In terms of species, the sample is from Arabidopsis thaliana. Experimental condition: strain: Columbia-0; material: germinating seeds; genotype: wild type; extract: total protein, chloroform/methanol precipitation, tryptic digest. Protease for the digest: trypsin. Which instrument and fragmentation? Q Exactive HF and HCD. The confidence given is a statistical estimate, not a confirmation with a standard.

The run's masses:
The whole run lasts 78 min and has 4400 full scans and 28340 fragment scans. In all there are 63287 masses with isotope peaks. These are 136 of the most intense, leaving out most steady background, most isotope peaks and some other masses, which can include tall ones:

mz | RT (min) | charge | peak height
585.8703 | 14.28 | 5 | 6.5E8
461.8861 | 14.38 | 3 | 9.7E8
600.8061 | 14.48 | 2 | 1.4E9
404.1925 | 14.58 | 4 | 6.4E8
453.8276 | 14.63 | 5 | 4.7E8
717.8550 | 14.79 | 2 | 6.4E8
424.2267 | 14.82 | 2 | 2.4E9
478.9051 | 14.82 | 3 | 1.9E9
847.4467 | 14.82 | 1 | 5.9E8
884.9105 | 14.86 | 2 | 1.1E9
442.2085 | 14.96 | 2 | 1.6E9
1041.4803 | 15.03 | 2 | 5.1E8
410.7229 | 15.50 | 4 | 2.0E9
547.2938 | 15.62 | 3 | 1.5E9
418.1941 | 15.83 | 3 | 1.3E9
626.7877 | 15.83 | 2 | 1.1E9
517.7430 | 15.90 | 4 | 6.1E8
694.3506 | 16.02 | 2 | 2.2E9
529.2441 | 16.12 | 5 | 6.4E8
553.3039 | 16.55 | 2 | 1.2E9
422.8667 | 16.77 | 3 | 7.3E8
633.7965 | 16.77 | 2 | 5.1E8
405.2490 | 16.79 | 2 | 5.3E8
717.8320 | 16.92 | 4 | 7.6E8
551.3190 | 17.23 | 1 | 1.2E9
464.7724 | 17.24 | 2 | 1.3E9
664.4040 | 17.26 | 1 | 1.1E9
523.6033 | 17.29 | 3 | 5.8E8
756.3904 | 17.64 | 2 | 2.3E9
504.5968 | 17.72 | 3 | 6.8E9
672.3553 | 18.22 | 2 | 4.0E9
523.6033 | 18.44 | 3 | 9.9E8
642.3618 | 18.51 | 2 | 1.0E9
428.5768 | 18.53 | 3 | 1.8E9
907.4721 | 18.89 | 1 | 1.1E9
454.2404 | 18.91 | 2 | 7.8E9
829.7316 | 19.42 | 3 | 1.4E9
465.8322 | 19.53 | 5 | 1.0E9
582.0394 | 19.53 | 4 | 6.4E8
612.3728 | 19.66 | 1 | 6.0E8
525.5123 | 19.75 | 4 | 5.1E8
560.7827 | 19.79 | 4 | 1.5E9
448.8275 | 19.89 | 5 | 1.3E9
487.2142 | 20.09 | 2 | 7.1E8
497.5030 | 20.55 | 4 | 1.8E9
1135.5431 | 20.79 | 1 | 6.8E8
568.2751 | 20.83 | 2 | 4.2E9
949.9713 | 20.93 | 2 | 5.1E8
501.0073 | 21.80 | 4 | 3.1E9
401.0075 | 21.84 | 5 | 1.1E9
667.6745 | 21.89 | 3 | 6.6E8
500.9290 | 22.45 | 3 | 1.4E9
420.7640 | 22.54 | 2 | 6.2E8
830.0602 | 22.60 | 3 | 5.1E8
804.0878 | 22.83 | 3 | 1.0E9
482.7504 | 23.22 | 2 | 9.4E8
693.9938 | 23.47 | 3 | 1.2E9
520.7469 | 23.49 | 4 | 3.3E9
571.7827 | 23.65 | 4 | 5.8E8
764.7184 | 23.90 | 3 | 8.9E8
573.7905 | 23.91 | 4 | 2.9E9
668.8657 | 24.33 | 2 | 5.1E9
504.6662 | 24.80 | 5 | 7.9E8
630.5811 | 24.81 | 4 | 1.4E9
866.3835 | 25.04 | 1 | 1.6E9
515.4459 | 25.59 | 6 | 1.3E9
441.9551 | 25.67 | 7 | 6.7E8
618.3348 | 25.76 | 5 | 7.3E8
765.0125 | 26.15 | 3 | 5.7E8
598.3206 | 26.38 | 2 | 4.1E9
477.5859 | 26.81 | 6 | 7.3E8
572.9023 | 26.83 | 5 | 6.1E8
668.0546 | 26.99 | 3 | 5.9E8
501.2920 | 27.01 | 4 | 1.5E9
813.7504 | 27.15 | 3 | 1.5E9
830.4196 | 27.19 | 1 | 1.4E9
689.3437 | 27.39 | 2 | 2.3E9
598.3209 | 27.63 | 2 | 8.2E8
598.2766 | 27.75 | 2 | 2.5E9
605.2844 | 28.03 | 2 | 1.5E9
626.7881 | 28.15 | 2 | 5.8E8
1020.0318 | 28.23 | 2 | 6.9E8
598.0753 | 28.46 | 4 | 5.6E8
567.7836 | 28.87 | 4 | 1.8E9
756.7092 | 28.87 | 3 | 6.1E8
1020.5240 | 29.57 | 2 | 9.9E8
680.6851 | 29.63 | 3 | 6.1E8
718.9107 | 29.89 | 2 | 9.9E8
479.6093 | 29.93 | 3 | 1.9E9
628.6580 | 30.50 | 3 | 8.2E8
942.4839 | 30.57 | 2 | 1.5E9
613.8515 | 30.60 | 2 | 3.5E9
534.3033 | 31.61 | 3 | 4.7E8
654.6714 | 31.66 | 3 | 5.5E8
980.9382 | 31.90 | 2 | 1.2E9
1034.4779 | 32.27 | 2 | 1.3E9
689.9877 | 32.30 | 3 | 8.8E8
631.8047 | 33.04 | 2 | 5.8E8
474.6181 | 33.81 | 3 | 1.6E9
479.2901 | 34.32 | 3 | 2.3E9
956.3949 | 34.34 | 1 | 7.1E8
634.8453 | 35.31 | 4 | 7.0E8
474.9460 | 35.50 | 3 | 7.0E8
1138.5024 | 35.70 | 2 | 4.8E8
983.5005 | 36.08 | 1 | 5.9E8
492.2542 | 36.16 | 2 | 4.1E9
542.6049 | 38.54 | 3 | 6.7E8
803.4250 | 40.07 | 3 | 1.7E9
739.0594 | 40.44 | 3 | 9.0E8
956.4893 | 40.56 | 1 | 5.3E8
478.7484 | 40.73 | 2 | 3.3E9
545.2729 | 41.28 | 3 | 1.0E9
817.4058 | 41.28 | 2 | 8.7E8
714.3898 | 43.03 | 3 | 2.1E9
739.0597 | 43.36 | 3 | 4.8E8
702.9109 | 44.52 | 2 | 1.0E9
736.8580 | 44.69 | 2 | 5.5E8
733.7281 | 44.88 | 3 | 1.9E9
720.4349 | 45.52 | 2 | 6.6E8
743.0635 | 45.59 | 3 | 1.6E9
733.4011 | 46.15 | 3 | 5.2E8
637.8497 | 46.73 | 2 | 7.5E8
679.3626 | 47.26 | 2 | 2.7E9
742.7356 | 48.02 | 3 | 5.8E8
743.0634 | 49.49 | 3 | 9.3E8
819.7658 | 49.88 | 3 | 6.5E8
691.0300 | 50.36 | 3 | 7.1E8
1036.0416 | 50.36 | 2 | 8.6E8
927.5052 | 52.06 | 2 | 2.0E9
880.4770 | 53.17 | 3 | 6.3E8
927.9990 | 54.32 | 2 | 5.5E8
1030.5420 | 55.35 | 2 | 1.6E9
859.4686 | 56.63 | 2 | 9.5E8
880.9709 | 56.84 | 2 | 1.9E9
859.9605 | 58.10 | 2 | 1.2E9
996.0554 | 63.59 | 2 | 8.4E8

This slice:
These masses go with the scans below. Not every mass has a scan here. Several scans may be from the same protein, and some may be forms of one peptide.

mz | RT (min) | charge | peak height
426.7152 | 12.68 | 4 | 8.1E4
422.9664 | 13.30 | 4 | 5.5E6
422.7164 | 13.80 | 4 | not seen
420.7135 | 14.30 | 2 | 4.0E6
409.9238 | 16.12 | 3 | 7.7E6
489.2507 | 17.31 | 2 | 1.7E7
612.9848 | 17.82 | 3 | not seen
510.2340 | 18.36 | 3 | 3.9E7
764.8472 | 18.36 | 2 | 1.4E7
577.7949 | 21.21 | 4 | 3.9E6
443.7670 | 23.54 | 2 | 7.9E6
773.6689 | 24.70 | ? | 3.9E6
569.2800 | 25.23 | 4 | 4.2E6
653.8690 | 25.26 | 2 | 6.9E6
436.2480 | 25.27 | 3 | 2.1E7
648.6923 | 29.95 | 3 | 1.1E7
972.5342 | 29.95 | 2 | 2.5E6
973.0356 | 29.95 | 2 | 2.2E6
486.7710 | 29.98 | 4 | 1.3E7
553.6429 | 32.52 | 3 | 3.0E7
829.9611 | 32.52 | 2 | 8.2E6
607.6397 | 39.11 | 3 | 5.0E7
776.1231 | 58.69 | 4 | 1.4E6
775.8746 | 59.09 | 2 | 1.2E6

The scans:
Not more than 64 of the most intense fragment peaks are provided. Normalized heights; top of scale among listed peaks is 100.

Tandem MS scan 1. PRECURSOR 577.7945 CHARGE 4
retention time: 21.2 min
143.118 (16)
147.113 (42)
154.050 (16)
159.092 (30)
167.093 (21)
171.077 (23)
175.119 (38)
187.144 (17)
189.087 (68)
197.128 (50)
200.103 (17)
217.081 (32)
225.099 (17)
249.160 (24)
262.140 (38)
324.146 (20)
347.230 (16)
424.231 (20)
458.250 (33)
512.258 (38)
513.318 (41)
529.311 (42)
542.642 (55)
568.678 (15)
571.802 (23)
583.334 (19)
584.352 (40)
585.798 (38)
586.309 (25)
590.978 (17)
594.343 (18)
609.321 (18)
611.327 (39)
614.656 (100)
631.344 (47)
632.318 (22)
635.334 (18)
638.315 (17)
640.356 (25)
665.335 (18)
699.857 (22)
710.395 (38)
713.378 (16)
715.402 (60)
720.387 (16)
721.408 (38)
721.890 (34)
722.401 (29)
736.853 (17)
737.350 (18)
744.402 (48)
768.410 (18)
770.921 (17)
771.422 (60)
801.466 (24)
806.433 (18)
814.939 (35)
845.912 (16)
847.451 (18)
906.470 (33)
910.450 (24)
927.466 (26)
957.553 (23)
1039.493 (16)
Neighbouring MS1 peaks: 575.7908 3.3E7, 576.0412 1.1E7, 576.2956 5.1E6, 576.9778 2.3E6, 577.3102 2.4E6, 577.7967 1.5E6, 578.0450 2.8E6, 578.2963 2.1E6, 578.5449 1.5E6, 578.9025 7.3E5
Interpretation: RGGPGSVVHWHVEYEKIDDK
How sure: very strong, 99%
Protein: MLP-like protein 31 (MLP31, Q941R6)
Fragment annotation: 147.113 is y1 +K, 262.140 is y2 +D, 189.087 is y3 2+ +D, 910.450 is y7, 1039.493 is y8 +E, 638.315 is y10 2+ +HV, 512.258 is b6, 611.327 is b7 +V, 710.395 is b8 +V, 847.451 is b9 +H, 424.231 is b9 2+, 585.798 is b11 2+ +WH, 635.334 is b12 2+ +V, 699.857 is b13 2+ +E, 845.912 is b15 2+ +YE, 583.334 is a7, 159.092 is imm(W)

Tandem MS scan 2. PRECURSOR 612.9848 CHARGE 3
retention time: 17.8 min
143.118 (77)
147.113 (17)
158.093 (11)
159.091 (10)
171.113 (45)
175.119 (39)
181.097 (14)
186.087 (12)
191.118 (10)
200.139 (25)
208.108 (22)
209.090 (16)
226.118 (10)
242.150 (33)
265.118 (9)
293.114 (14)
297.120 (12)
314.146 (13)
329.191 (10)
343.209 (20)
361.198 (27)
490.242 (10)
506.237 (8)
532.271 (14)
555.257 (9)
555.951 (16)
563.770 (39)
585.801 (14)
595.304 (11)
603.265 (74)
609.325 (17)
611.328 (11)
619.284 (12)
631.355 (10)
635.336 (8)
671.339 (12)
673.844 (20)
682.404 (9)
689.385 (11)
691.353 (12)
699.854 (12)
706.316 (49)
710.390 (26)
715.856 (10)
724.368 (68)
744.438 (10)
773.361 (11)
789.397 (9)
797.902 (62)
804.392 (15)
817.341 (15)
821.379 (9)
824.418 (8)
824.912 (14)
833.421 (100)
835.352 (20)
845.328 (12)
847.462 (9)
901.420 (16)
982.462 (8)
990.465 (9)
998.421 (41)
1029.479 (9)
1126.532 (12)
Interpretation: GLAFTEKERDTHYLR via the M+1 peak
How sure: strong, 90%
Protein: NADP-dependent malic enzyme 1 (NADP-ME1, O82191)
Fragment annotation: 175.119 is y1 +R, 804.392 is y6, 609.325 is y9 2+ +KER, 673.844 is y10 2+ +E, 724.368 is y11 2+ +T, 797.902 is y12 2+ +F, 532.271 is y12 3+, 833.421 is y13 2+ +A, 555.951 is y13 3+, 171.113 is b2 +GL, 242.150 is b3 +A, 158.093 is y1-NH3, 715.856 is y11-NH3 2+, 824.418 is y13-H2O 2+, 824.912 is y13-NH3 2+, 143.118 is a2

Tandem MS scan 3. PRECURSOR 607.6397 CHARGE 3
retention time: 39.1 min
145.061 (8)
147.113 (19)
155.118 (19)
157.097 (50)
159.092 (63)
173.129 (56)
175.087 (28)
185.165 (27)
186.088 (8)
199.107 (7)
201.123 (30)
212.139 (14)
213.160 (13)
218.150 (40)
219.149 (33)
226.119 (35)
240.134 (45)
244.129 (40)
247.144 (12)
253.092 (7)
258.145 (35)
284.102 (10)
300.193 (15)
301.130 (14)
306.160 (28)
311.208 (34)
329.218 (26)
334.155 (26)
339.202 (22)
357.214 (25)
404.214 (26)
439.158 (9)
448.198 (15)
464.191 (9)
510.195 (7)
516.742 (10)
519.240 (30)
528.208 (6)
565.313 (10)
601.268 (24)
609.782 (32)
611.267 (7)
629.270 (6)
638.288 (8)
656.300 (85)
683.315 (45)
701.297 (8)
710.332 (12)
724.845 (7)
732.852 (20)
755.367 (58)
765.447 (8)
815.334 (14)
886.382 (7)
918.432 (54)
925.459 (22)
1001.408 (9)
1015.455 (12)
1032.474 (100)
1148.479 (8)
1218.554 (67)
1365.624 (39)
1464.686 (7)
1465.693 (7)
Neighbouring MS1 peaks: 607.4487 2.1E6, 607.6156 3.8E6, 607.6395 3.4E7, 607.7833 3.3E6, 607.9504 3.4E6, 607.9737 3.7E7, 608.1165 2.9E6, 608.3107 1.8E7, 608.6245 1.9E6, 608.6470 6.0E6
Interpretation: VGSIVFWNYVHDGEAK
How sure: very strong, 99%
Protein: MLP-like protein 31 (MLP31, Q941R6) (or a close relative)
Fragment annotation: 147.113 is y1 +K, 218.150 is y2 +A, 404.214 is y4 +GE, 519.240 is y5 +D, 656.300 is y6 +H, 755.367 is y7 +V, 918.432 is y8 +Y, 1032.474 is y9 +N, 516.742 is y9 2+, 1218.554 is y10 +W, 609.782 is y10 2+, 1365.624 is y11 +F, 683.315 is y11 2+, 1464.686 is y12 +V, 732.852 is y12 2+, 157.097 is b2 +VG, 244.129 is b3 +S, 357.214 is b4 +I, 201.123 is y2-NH3, 638.288 is y6-H2O, 1015.455 is y9-NH3, 601.268 is y10-NH3 2+, 226.119 is b3-H2O, 339.202 is b4-H2O, 329.218 is a4, 145.061 is internal GS, 185.165 is internal IV-CO, 213.160 is internal IV, 219.149 is internal VF-CO, 240.134 is internal GSI-H2O, 247.144 is internal VF, 253.092 is internal HD, 258.145 is internal GSI, 300.193 is internal SIV, 301.130 is internal WN, 306.160 is internal FW-CO, 334.155 is internal FW, 439.158 is internal HDGE, 448.198 is internal FWN, 464.191 is internal WNY, 159.092 is imm(W), 1465.693 is y12 iso1

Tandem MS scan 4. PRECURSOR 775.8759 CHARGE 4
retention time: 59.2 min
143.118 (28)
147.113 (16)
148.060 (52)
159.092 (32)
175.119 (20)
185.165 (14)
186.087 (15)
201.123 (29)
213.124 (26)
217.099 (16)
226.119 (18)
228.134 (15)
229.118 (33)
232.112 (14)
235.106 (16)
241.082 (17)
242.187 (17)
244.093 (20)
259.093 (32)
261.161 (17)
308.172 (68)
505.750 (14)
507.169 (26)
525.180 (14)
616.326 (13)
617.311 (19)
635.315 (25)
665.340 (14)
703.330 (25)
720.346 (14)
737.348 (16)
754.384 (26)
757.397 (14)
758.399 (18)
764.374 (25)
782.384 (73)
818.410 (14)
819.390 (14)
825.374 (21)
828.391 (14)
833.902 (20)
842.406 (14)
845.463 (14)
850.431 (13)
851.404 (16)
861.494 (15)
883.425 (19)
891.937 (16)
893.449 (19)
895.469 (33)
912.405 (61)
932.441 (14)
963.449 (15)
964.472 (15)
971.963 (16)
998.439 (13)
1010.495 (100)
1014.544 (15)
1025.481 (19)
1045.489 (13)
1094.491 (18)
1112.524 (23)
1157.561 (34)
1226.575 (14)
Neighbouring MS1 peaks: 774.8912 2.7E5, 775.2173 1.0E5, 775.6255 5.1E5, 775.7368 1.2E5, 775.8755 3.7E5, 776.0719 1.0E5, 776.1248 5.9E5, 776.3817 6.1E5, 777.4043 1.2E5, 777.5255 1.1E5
Interpretation: VAHPETFLDFC[Carbamidomethyl]VEVSKEIDEHLLNEE via the M+1 peak
How sure: very strong, 99%
Protein: MLP-like protein 31 (MLP31, Q941R6)
Fragment annotation: 148.060 is y1 +E, 617.311 is y5, 883.425 is y7 +EH, 998.439 is y8 +D, 842.406 is y14 2+, 891.937 is y15 2+ +V, 971.963 is y16 2+ +C[Carbamidomethyl], 1045.489 is y17 2+ +F, 308.172 is b3 +VAH, 635.315 is b6 +PET, 782.384 is b7 +F, 895.469 is b8 +L, 1010.495 is b9 +D, 505.750 is b9 2+, 1157.561 is b10 +F, 828.391 is b21 3+, 259.093 is y2-H2O, 737.348 is y6-NH3, 1094.491 is y9-NH3, 833.902 is y14-NH3 2+, 963.449 is y16-NH3 2+, 764.374 is b7-H2O, 143.118 is a2, 754.384 is a7, 201.123 is internal LD-CO, 228.134 is internal LN, 229.118 is internal LD, 244.093 is internal NE, 261.161 is internal FL, 703.330 is internal PETFLD

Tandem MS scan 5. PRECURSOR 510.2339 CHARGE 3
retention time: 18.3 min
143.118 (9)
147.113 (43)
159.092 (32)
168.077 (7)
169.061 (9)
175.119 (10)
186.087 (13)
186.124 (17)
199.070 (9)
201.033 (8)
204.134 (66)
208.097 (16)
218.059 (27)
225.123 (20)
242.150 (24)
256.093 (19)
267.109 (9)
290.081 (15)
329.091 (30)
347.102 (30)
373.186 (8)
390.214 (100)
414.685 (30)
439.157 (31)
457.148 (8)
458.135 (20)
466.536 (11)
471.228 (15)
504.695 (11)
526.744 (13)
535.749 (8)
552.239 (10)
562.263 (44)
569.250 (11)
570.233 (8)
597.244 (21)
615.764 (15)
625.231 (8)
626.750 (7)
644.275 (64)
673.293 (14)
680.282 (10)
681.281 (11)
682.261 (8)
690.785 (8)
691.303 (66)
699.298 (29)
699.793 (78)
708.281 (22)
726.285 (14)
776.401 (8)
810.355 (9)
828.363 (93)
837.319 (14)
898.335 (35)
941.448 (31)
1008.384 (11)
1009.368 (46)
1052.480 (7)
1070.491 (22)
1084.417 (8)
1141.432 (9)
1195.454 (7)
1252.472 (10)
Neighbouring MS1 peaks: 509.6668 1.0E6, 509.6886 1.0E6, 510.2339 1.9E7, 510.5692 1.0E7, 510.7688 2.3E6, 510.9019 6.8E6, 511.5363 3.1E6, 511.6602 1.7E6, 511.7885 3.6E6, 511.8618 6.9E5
Interpretation: IQGC[Carbamidomethyl]ELHEGDWGK
How sure: very strong, 99%
Protein: MLP-like protein 31 (MLP31, Q941R6)
Fragment annotation: 147.113 is y1 +K, 204.134 is y2 +G, 390.214 is y3 +W, 562.263 is y5 +GD, 691.303 is y6 +E, 828.363 is y7 +H, 414.685 is y7 2+, 941.448 is y8 +L, 471.228 is y8 2+, 1070.491 is y9 +E, 535.749 is y9 2+, 615.764 is y10 2+ +C[Carbamidomethyl], 644.275 is y11 2+ +G, 242.150 is b2 +IQ, 186.124 is y2-H2O, 373.186 is y3-NH3, 673.293 is y6-H2O, 810.355 is y7-H2O, 1052.480 is y9-H2O, 526.744 is y9-H2O 2+, 699.298 is y12-H2O 2+, 699.793 is y12-NH3 2+, 225.123 is b2-NH3, 186.087 is internal QG, 218.059 is internal GC[Carbamidomethyl], 267.109 is internal HE, 290.081 is internal C[Carbamidomethyl]E, 329.091 is internal GC[Carbamidomethyl]E-H2O, 347.102 is internal GC[Carbamidomethyl]E, 439.157 is internal HEGD, 159.092 is imm(W)

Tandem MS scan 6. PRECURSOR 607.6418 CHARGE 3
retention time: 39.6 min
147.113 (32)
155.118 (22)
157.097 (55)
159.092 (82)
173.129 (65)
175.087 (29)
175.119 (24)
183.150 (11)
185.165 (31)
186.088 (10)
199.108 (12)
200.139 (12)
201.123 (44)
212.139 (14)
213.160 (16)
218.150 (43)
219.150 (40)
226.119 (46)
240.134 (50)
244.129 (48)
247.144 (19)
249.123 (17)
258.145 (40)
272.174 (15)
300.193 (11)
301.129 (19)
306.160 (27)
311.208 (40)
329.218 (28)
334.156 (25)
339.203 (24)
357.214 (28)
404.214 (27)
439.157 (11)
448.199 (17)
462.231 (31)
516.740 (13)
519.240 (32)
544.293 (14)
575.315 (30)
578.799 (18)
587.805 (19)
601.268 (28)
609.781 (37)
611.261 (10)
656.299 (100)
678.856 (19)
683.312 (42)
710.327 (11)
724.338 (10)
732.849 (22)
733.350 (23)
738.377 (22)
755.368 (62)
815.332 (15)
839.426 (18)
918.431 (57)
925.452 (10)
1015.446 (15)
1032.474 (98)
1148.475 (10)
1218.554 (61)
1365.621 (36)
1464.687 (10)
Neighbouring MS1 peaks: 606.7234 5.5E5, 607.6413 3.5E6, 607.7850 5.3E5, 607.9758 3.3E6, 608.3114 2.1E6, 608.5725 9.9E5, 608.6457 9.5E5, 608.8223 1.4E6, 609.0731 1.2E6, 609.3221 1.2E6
The same precursor as scan 3. Shared peaks include that scan's y9, y9 2+, y10, y10 2+, y11, y11 2+, y12 and y12 2+.
Interpretation: VGSIVFWNYVHDGEAK
How sure: very strong, 99%
Protein: MLP-like protein 31 (MLP31, Q941R6) (or a close relative)
Fragment annotation: 147.113 is y1 +K, 218.150 is y2 +A, 404.214 is y4 +GE, 519.240 is y5 +D, 656.299 is y6 +H, 755.368 is y7 +V, 918.431 is y8 +Y, 1032.474 is y9 +N, 516.740 is y9 2+, 1218.554 is y10 +W, 609.781 is y10 2+, 1365.621 is y11 +F, 683.312 is y11 2+, 1464.687 is y12 +V, 732.849 is y12 2+, 157.097 is b2 +VG, 244.129 is b3 +S, 357.214 is b4 +I, 200.139 is y2-H2O, 201.123 is y2-NH3, 1015.446 is y9-NH3, 601.268 is y10-NH3 2+, 724.338 is y12-NH3 2+, 226.119 is b3-H2O, 339.203 is b4-H2O, 329.218 is a4, 185.165 is internal IV-CO, 213.160 is internal IV, 219.150 is internal VF-CO, 240.134 is internal GSI-H2O, 247.144 is internal VF, 258.145 is internal GSI, 300.193 is internal SIV, 301.129 is internal WN, 306.160 is internal FW-CO, 334.156 is internal FW, 439.157 is internal HDGE, 448.199 is internal FWN, 611.261 is internal FWNY, 159.092 is imm(W), 733.350 is y12 2+ iso1

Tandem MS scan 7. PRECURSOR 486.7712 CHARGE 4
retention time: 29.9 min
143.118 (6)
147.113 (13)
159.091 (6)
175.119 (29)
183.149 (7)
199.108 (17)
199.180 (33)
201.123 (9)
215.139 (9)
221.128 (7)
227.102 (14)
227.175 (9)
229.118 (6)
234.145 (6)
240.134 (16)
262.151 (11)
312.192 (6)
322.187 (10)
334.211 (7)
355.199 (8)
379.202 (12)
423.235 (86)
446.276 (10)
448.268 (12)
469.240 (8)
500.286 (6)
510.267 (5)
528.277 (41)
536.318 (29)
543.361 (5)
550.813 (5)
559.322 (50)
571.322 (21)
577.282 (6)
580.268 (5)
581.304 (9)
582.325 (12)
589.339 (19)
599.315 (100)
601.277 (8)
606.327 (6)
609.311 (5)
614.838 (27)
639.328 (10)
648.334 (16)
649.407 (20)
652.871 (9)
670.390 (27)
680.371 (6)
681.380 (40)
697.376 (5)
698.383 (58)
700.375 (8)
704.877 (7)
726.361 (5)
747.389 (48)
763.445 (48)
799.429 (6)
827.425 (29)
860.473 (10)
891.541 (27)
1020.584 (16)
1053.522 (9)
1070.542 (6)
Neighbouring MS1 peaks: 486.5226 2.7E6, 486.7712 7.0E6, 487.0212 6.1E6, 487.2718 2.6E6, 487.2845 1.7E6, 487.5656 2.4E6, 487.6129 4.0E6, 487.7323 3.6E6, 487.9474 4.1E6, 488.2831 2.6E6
Interpretation: ERIEAVEPEKNLITFR
How sure: very strong, 99%
Protein: MLP-like protein 31 (MLP31, Q941R6) (or a close relative)
Fragment annotation: 175.119 is y1 +R, 322.187 is y2 +F, 423.235 is y3 +T, 536.318 is y4 +I, 649.407 is y5 +L, 763.445 is y6 +N, 891.541 is y7 +K, 446.276 is y7 2+, 1020.584 is y8 +E, 559.322 is y9 2+ +P, 528.277 is b4, 599.315 is b5 +A, 698.383 is b6 +V, 827.425 is b7 +E, 1053.522 is b9 +PE, 648.334 is b11 2+ +KN, 704.877 is b12 2+ +L, 550.813 is y9-NH3 2+, 614.838 is y10-H2O 2+, 510.267 is b4-H2O, 581.304 is b5-H2O, 680.371 is b6-H2O, 639.328 is b11-H2O 2+, 500.286 is a4, 571.322 is a5, 670.390 is a6, 799.429 is a7, 199.108 is internal EP-CO, 199.180 is internal LI-CO, 201.123 is internal VE-CO, 215.139 is internal IT, 227.102 is internal EP, 227.175 is internal LI, 229.118 is internal VE, 355.199 is internal PEK, 469.240 is internal PEKN, 582.325 is internal PEKNL

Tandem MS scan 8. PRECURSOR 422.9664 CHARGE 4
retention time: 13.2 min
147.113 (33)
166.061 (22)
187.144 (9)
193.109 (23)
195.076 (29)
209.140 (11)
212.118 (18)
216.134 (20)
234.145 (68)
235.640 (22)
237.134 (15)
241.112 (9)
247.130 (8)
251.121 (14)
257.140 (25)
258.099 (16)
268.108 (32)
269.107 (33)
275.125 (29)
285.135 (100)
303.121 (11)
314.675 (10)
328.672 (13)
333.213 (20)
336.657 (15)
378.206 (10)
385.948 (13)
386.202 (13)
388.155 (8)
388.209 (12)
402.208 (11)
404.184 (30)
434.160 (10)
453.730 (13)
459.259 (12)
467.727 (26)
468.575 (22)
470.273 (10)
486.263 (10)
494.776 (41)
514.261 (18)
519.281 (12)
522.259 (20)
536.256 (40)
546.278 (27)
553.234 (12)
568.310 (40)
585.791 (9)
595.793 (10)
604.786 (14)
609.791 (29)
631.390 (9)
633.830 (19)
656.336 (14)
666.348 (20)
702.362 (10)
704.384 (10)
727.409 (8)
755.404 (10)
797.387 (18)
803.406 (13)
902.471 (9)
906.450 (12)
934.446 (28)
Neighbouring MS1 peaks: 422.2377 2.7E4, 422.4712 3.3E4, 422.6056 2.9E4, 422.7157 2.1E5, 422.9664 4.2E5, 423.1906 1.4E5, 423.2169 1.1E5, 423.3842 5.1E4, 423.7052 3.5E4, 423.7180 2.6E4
Interpretation: FHHMFAGRPHHVSK via the M+1 peak
How sure: very strong, 99%
Protein: MLP-like protein 31 (MLP31, Q941R6)
Fragment annotation: 147.113 is y1 +K, 234.145 is y2 +S, 333.213 is y3 +V, 470.273 is y4 +H, 235.640 is y4 2+, 704.384 is y6 +PH, 459.259 is y8 2+ +GR, 494.776 is y9 2+ +A, 568.310 is y10 2+ +F, 633.830 is y11 2+ +M, 702.362 is y12 2+ +H, 468.575 is y12 3+, 514.261 is y13 3+ +H, 385.948 is y13 4+, 285.135 is b2 +FH, 553.234 is b4 +HM, 609.791 is b10 2+, 216.134 is y2-H2O, 486.263 is y9-NH3 2+, 404.184 is b3-H2O, 257.140 is a2, 209.140 is internal HV-CO, 237.134 is internal HV, 241.112 is internal HM-CO, 247.130 is internal HH-CO, 269.107 is internal HM, 275.125 is internal HH, 386.202 is y13 4+ iso1

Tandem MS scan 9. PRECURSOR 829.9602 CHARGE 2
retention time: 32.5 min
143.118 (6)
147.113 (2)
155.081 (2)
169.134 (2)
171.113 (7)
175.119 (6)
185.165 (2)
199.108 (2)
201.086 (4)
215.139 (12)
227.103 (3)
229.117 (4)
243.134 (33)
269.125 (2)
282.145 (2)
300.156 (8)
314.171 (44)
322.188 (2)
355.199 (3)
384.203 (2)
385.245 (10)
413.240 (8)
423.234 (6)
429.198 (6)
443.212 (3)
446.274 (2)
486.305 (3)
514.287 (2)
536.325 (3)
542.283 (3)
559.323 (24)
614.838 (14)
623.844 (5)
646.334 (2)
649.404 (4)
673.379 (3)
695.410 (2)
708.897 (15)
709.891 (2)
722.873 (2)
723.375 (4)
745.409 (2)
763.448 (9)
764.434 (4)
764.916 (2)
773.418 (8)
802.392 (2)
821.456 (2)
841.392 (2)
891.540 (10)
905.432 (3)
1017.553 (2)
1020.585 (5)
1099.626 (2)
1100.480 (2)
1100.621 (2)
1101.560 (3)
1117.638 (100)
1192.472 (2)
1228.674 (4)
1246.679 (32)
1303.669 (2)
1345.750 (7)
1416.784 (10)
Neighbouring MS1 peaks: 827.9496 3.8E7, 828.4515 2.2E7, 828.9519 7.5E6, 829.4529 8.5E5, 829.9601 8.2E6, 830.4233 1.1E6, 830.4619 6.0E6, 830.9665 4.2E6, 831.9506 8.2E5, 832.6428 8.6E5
Relative to scan 7, the neutral mass is about 285.15 Da lighter. The peaks in common include that scan's y3, y4, y5, y6, y7, y7 2+, y8 and y9 2+. Shifted by that mass: scan 7's b4 to 243.134 (b2 here), b5 to 314.171 (b3 here), b6 to 413.240 (b4 here), b7 to 542.283 (b5 here).
Interpretation: IEAVEPEKNLITFR
How sure: very strong, 99%
Protein: MLP-like protein 31 (MLP31, Q941R6) (or a close relative)
Fragment annotation: 175.119 is y1 +R, 322.188 is y2 +F, 423.234 is y3 +T, 536.325 is y4 +I, 649.404 is y5 +L, 763.448 is y6 +N, 891.540 is y7 +K, 446.274 is y7 2+, 1020.585 is y8 +E, 1117.638 is y9 +P, 559.323 is y9 2+, 1246.679 is y10 +E, 623.844 is y10 2+, 1345.750 is y11 +V, 673.379 is y11 2+, 1416.784 is y12 +A, 708.897 is y12 2+, 773.418 is y13 2+ +E, 243.134 is b2 +IE, 314.171 is b3 +A, 413.240 is b4 +V, 542.283 is b5 +E, 1099.626 is y9-H2O, 1100.621 is y9-NH3, 1228.674 is y10-H2O, 614.838 is y10-H2O 2+, 215.139 is a2, 385.245 is a4, 514.287 is a5, 143.118 is internal AV-CO, 171.113 is internal AV, 199.108 is internal EP-CO, 201.086 is internal EA, 227.103 is internal EP, 229.117 is internal VE, 282.145 is internal EAV-H2O, 300.156 is internal EAV, 355.199 is internal PEK, 429.198 is internal EAVE, 695.410 is internal PEKNLI

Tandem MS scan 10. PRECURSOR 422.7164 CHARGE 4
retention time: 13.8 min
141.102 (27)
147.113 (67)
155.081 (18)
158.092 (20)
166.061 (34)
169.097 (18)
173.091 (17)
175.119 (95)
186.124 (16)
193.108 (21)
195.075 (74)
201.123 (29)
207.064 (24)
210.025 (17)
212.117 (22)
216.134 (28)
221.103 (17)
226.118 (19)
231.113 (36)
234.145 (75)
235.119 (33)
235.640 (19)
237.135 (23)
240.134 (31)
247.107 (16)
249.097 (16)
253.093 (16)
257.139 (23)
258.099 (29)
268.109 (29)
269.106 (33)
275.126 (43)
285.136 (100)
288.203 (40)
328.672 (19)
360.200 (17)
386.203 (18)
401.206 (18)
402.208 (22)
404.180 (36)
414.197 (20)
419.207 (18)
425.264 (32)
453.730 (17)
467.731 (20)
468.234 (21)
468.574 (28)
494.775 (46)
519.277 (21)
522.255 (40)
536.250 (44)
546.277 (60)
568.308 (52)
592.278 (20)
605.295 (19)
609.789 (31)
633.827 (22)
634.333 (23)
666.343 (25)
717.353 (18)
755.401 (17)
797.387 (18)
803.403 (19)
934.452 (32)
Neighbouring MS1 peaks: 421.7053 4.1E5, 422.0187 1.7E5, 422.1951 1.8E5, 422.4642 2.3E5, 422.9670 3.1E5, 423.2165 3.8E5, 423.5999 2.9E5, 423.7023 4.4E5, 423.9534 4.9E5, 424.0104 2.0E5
Interpretation: FHHMFAGRPHHVSK
How sure: very strong, 99%
Protein: MLP-like protein 31 (MLP31, Q941R6)
Fragment annotation: 147.113 is y1 +K, 234.145 is y2 +S, 235.640 is y4 2+ +HV, 494.775 is y9 2+, 568.308 is y10 2+ +F, 633.827 is y11 2+ +M, 468.574 is y12 3+ +H, 285.136 is b2 +FH, 609.789 is b10 2+, 216.134 is y2-H2O, 404.180 is b3-H2O, 257.139 is a2, 634.333 is y11 2+ iso1

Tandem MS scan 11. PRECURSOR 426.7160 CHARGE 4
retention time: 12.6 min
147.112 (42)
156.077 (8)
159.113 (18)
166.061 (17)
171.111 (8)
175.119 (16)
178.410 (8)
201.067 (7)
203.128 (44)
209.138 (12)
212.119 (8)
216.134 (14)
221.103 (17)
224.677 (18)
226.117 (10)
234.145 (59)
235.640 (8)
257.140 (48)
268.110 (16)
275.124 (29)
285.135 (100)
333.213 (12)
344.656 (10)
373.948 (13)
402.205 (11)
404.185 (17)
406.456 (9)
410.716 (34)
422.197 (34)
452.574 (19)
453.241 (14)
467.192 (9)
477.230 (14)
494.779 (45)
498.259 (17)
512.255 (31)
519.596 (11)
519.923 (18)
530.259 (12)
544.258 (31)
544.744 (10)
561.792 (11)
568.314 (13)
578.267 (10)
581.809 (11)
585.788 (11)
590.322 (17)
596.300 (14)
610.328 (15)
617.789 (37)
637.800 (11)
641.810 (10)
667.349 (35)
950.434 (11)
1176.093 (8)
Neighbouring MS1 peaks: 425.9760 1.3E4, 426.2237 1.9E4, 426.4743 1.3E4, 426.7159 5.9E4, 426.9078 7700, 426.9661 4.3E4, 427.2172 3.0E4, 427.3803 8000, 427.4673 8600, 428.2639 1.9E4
Against scan 10, the neutral mass is about 16.00 Da heavier. The peaks in common include scan 10's b2, y1, y2, y4 2+, y9 2+ and y10 2+. Moved by the same mass, divided by the ion's charge: that scan's b10 2+ to 617.789.
Interpretation: FHHM[Oxidation]FAGRPHHVSK
How sure: very strong, 99%
Protein: MLP-like protein 31 (MLP31, Q941R6)
Fragment annotation: 147.112 is y1 +K, 234.145 is y2 +S, 333.213 is y3 +V, 235.640 is y4 2+ +H, 494.779 is y9 2+, 568.314 is y10 2+ +F, 519.596 is y13 3+ +HHM[Oxidation], 285.135 is b2 +FH, 422.197 is b3 +H, 617.789 is b10 2+, 519.923 is b13 3+ +HVS, 216.134 is y2-H2O, 453.241 is y4-NH3, 404.185 is b3-H2O, 257.140 is a2, 410.716 is precursor-CH4SO 4+, 275.124 is internal HH

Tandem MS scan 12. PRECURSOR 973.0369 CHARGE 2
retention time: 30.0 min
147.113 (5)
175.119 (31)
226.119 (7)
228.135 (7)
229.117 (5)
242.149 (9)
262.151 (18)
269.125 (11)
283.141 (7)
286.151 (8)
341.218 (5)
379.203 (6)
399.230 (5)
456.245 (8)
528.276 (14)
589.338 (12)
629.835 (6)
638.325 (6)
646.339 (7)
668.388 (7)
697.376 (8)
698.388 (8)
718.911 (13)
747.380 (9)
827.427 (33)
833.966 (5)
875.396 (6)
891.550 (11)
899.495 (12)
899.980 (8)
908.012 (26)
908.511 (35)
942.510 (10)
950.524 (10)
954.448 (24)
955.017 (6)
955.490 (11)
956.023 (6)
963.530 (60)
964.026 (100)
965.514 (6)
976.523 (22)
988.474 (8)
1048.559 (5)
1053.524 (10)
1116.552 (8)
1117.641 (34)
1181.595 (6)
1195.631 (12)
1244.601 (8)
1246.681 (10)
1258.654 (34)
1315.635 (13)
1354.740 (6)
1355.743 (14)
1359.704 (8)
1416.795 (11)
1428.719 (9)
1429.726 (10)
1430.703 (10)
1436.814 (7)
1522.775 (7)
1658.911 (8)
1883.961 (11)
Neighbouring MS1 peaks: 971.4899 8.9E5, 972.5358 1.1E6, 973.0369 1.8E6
Interpretation: ERIEAVEPEKNLITFR via the M+1 peak
How sure: very strong, 99%
Protein: MLP-like protein 31 (MLP31, Q941R6) (or a close relative)
Fragment annotation: 175.119 is y1 +R, 891.550 is y7, 1117.641 is y9 +PE, 1246.681 is y10 +E, 1416.795 is y12 +AV, 1658.911 is y14 +IE, 908.012 is y15 2+ +R, 286.151 is b2 +ER, 399.230 is b3 +I, 528.276 is b4 +E, 698.388 is b6 +AV, 827.427 is b7 +E, 1053.524 is b9 +PE, 899.495 is y15-NH3 2+, 269.125 is b2-NH3, 963.530 is precursor-H2O 2+, 964.026 is precursor-NH3 2+, 228.135 is internal NL, 229.117 is internal VE, 341.218 is internal NLI, 908.511 is y15 2+ iso1

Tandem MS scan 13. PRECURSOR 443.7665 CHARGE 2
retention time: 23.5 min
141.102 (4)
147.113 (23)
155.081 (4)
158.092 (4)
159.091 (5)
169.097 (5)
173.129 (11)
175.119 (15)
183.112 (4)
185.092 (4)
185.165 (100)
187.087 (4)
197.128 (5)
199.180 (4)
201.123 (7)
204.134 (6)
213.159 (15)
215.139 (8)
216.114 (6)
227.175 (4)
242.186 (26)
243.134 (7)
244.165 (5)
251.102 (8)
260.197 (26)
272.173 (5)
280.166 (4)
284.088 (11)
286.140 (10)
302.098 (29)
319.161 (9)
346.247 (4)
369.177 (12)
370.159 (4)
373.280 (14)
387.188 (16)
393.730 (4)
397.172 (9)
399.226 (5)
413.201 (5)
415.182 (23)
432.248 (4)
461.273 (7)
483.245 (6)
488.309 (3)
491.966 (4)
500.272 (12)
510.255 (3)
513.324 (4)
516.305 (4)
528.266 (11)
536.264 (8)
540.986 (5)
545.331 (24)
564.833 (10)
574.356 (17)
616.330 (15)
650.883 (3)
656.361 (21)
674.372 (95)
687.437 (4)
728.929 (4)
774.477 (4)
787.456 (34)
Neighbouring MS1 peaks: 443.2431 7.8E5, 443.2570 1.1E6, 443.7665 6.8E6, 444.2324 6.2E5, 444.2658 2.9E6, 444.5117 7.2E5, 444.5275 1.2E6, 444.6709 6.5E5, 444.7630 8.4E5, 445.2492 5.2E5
Interpretation: VIEGDLLK
How sure: very strong, 99%
Protein: MLP-like protein 31 (MLP31, Q941R6)
Fragment annotation: 147.113 is y1 +K, 260.197 is y2 +L, 373.280 is y3 +L, 488.309 is y4 +D, 545.331 is y5 +G, 674.372 is y6 +E, 787.456 is y7 +I, 213.159 is b2 +VI, 399.226 is b4 +EG, 242.186 is y2-H2O, 656.361 is y6-H2O, 185.165 is a2, 199.180 is internal LL-CO, 215.139 is internal IE-CO, 227.175 is internal LL, 243.134 is internal IE, 284.088 is internal EGD-H2O, 286.140 is internal GDL, 302.098 is internal EGD, 415.182 is internal IEGD

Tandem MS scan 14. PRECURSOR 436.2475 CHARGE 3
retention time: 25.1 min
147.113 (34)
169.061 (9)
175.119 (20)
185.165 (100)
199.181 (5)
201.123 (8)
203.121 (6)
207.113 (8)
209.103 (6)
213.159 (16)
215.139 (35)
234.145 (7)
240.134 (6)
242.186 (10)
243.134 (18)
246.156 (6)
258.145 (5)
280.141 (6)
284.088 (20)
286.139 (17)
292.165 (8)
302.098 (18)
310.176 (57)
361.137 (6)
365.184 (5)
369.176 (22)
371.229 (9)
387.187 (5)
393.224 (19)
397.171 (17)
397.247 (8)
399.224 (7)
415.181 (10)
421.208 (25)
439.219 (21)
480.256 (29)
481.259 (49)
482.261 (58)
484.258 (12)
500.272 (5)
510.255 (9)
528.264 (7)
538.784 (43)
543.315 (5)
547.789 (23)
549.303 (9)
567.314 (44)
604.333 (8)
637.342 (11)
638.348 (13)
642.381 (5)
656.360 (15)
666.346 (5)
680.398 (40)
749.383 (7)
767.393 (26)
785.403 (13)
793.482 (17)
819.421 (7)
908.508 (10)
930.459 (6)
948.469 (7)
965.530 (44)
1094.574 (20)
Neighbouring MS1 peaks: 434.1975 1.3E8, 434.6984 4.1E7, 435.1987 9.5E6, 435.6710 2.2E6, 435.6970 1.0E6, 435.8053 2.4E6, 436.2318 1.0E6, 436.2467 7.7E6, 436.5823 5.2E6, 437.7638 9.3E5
Compared with scan 13, this peptide measures about 420.20 Da heavier. Shared peaks include scan 13's b2, b4 and y1. Moved by the same mass: that scan's y2 to 680.398 (y5 here), y3 to 793.482 (y6 here), y4 to 908.508 (y7 here), y5 to 965.530 (y8 here), y6 to 1094.574 (y9 here).
Interpretation: VIEGDLLKEYK
How sure: very strong, 99%
Protein: MLP-like protein 31 (MLP31, Q941R6)
Fragment annotation: 147.113 is y1 +K, 310.176 is y2 +Y, 439.219 is y3 +E, 567.314 is y4 +K, 680.398 is y5 +L, 793.482 is y6 +L, 397.247 is y6 2+, 908.508 is y7 +D, 965.530 is y8 +G, 1094.574 is y9 +E, 547.789 is y9 2+, 604.333 is y10 2+ +I, 213.159 is b2 +VI, 399.224 is b4 +EG, 292.165 is y2-H2O, 421.208 is y3-H2O, 549.303 is y4-H2O, 538.784 is y9-H2O 2+, 185.165 is a2, 371.229 is a4, 215.139 is internal IE-CO, 240.134 is internal KE-H2O, 242.186 is internal LK, 243.134 is internal IE, 258.145 is internal KE, 284.088 is internal EGD-H2O, 286.139 is internal GDL, 302.098 is internal EGD, 415.181 is internal IEGD
Likely interfering peptide: HAALFTSTIMSK (3+, m/z 436.23): 209.103 is b2, 234.145 is y2, 280.141 is b3, 365.184 is y3, 393.224 is b4, 666.346 is y6, 767.393 is y7

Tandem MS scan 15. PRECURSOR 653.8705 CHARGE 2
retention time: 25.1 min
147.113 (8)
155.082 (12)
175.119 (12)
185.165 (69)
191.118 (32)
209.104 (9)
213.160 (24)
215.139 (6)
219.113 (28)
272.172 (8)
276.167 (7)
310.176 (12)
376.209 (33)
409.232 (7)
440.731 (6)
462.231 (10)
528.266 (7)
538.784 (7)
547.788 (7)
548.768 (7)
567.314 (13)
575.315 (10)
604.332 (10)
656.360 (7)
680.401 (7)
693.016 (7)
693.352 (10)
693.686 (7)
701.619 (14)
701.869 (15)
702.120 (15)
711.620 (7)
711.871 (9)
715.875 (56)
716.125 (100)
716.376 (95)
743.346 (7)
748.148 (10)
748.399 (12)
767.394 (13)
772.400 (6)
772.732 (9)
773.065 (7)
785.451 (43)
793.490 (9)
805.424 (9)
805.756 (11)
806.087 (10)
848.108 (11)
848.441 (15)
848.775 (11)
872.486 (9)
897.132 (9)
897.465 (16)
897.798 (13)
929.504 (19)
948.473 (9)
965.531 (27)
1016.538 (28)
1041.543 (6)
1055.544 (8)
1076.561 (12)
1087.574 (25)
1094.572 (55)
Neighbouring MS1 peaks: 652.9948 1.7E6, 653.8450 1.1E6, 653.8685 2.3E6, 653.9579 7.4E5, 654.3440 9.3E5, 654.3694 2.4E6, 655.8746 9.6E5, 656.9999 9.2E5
Same neutral mass as scan 14, in a different charge state and at about the same time. Recurring here: scan 14's y2, y4, y5, y6, y8, y9, y9 2+ and y10 2+.
Interpretation: VIEGDLLKEYK
How sure: very strong, 99%
Protein: MLP-like protein 31 (MLP31, Q941R6)
Fragment annotation: 147.113 is y1 +K, 310.176 is y2 +Y, 567.314 is y4 +KE, 680.401 is y5 +L, 793.490 is y6 +L, 965.531 is y8 +GD, 1094.572 is y9 +E, 547.788 is y9 2+, 604.332 is y10 2+ +I, 213.160 is b2 +VI, 1076.561 is y9-H2O, 538.784 is y9-H2O 2+, 185.165 is a2
Likely interfering peptide: AFASGSPIIGETR (2+, m/z 653.35): 175.119 is y1, 219.113 is b2, 276.167 is y2, 462.231 is y4, 575.315 is y5, 785.451 is y7, 872.486 is y8, 929.504 is y9, 1016.538 is y10, 1087.574 is y11

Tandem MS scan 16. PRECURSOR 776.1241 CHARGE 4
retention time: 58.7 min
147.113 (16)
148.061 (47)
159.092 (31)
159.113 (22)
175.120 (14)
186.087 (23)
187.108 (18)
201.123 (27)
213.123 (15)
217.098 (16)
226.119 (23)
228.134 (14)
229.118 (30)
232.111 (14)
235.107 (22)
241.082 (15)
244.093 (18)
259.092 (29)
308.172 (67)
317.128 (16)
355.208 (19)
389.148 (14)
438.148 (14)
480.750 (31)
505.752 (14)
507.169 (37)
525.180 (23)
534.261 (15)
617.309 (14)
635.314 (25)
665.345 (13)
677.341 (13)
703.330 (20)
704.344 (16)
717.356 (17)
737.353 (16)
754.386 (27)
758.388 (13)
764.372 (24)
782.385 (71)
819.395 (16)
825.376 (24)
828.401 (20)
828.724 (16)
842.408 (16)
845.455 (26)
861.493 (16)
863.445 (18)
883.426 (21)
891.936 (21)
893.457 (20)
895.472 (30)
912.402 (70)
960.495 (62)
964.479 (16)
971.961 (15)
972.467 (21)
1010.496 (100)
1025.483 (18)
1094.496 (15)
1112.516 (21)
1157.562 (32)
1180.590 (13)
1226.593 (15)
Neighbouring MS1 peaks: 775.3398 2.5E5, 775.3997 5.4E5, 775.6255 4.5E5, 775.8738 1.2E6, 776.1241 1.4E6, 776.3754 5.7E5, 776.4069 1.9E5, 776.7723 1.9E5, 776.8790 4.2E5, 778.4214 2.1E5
Interpretation: VAHPETFLDFC[Carbamidomethyl]VEVSKEIDEHLLNEE via the M+2 peak
How sure: very strong, 98%
Protein: MLP-like protein 31 (MLP31, Q941R6)
Fragment annotation: 148.061 is y1 +E, 617.309 is y5, 754.386 is y6 +H, 883.426 is y7 +E, 842.408 is y14 2+, 891.936 is y15 2+ +V, 971.961 is y16 2+ +C[Carbamidomethyl], 308.172 is b3 +VAH, 534.261 is b5 +PE, 635.314 is b6 +T, 782.385 is b7 +F, 895.472 is b8 +L, 1010.496 is b9 +D, 505.752 is b9 2+, 1157.562 is b10 +F, 828.401 is b21 3+, 259.092 is y2-H2O, 737.353 is y6-NH3, 1094.496 is y9-NH3, 764.372 is b7-H2O, 389.148 is internal C[Carbamidomethyl]VE, 703.330 is internal PETFLD, 972.467 is y16 2+ iso1

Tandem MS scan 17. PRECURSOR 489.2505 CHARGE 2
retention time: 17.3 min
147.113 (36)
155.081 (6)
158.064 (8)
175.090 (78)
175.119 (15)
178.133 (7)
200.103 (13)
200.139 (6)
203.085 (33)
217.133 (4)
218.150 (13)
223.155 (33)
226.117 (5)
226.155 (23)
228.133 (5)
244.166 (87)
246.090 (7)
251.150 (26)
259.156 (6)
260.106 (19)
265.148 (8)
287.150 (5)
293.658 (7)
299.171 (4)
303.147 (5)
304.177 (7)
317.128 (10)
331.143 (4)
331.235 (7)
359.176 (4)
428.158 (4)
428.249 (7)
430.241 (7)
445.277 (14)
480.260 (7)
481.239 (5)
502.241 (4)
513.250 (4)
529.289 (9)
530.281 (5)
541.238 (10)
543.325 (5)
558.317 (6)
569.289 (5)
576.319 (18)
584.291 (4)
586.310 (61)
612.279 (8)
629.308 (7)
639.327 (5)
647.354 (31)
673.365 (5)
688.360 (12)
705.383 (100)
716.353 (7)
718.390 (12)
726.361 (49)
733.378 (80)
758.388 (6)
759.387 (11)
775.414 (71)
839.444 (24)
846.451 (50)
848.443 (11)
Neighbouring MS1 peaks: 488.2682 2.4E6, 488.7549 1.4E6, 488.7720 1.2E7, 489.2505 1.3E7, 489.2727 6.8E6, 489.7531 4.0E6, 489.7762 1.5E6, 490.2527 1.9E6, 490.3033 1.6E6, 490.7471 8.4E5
Interpretation: MAGAAMNLAK
How sure: very strong, 99%
Protein: MLP-like protein 31 (MLP31, Q941R6)
Fragment annotation: 147.113 is y1 +K, 218.150 is y2 +A, 331.235 is y3 +L, 445.277 is y4 +N, 576.319 is y5 +M, 647.354 is y6 +A, 718.390 is y7 +A, 775.414 is y8 +G, 846.451 is y9 +A, 203.085 is b2 +MA, 260.106 is b3 +G, 331.143 is b4 +A, 200.139 is y2-H2O, 428.249 is y4-NH3, 758.388 is y8-NH3, 175.090 is a2, 303.147 is a4, 200.103 is internal AGA, 299.171 is internal NLA, 317.128 is internal AMN, 359.176 is internal MNL
Likely interfering peptide: RFPQGFPK (2+, m/z 488.77): 244.166 is y2, 304.177 is b2, 529.289 is b4, 586.310 is b5, 673.365 is y6, 733.378 is b6

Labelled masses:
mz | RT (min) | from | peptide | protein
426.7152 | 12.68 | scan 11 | FHHM[Oxidation]FAGRPHHVSK | MLP31
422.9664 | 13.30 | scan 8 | FHHMFAGRPHHVSK via the M+1 peak | MLP31
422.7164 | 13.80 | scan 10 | FHHMFAGRPHHVSK | MLP31
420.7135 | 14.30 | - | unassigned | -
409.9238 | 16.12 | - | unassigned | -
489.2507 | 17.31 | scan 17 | MAGAAMNLAK | MLP31
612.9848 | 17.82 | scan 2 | GLAFTEKERDTHYLR via the M+1 peak | NADP-ME1
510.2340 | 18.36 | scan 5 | IQGC[Carbamidomethyl]ELHEGDWGK | MLP31
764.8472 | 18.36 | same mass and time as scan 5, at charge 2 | IQGC[Carbamidomethyl]ELHEGDWGK | MLP31
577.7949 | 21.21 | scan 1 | RGGPGSVVHWHVEYEKIDDK | MLP31
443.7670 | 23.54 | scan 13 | VIEGDLLK | MLP31
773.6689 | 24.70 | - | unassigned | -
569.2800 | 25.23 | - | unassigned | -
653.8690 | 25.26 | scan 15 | VIEGDLLKEYK | MLP31
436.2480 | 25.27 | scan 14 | VIEGDLLKEYK | MLP31
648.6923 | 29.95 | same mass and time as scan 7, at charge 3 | ERIEAVEPEKNLITFR | MLP31 (or a close relative)
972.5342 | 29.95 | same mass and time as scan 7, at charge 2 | ERIEAVEPEKNLITFR | MLP31 (or a close relative)
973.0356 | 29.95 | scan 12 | ERIEAVEPEKNLITFR via the M+1 peak | MLP31 (or a close relative)
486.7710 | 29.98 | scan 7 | ERIEAVEPEKNLITFR | MLP31 (or a close relative)
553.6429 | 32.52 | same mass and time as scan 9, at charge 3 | IEAVEPEKNLITFR | MLP31 (or a close relative)
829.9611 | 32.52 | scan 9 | IEAVEPEKNLITFR | MLP31 (or a close relative)
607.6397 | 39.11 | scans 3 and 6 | VGSIVFWNYVHDGEAK | MLP31 (or a close relative)
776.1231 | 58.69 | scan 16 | VAHPETFLDFC[Carbamidomethyl]VEVSKEIDEHLLNEE via the M+2 peak | MLP31
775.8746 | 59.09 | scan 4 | VAHPETFLDFC[Carbamidomethyl]VEVSKEIDEHLLNEE via the M+1 peak | MLP31

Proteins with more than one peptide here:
- Scans 1, 3, 4, 5, 6, 7, 8, 9, 10, 11, 12, 13, 14, 15, 16 and 17: 10 peptides of MLP-like protein 31 (MLP31, Q941R6). These scans cover residues 5-14, 37-50, 56-84, 88-114 and 126-171 of its 171 residues. 3 of the peptides could also come from a close relative.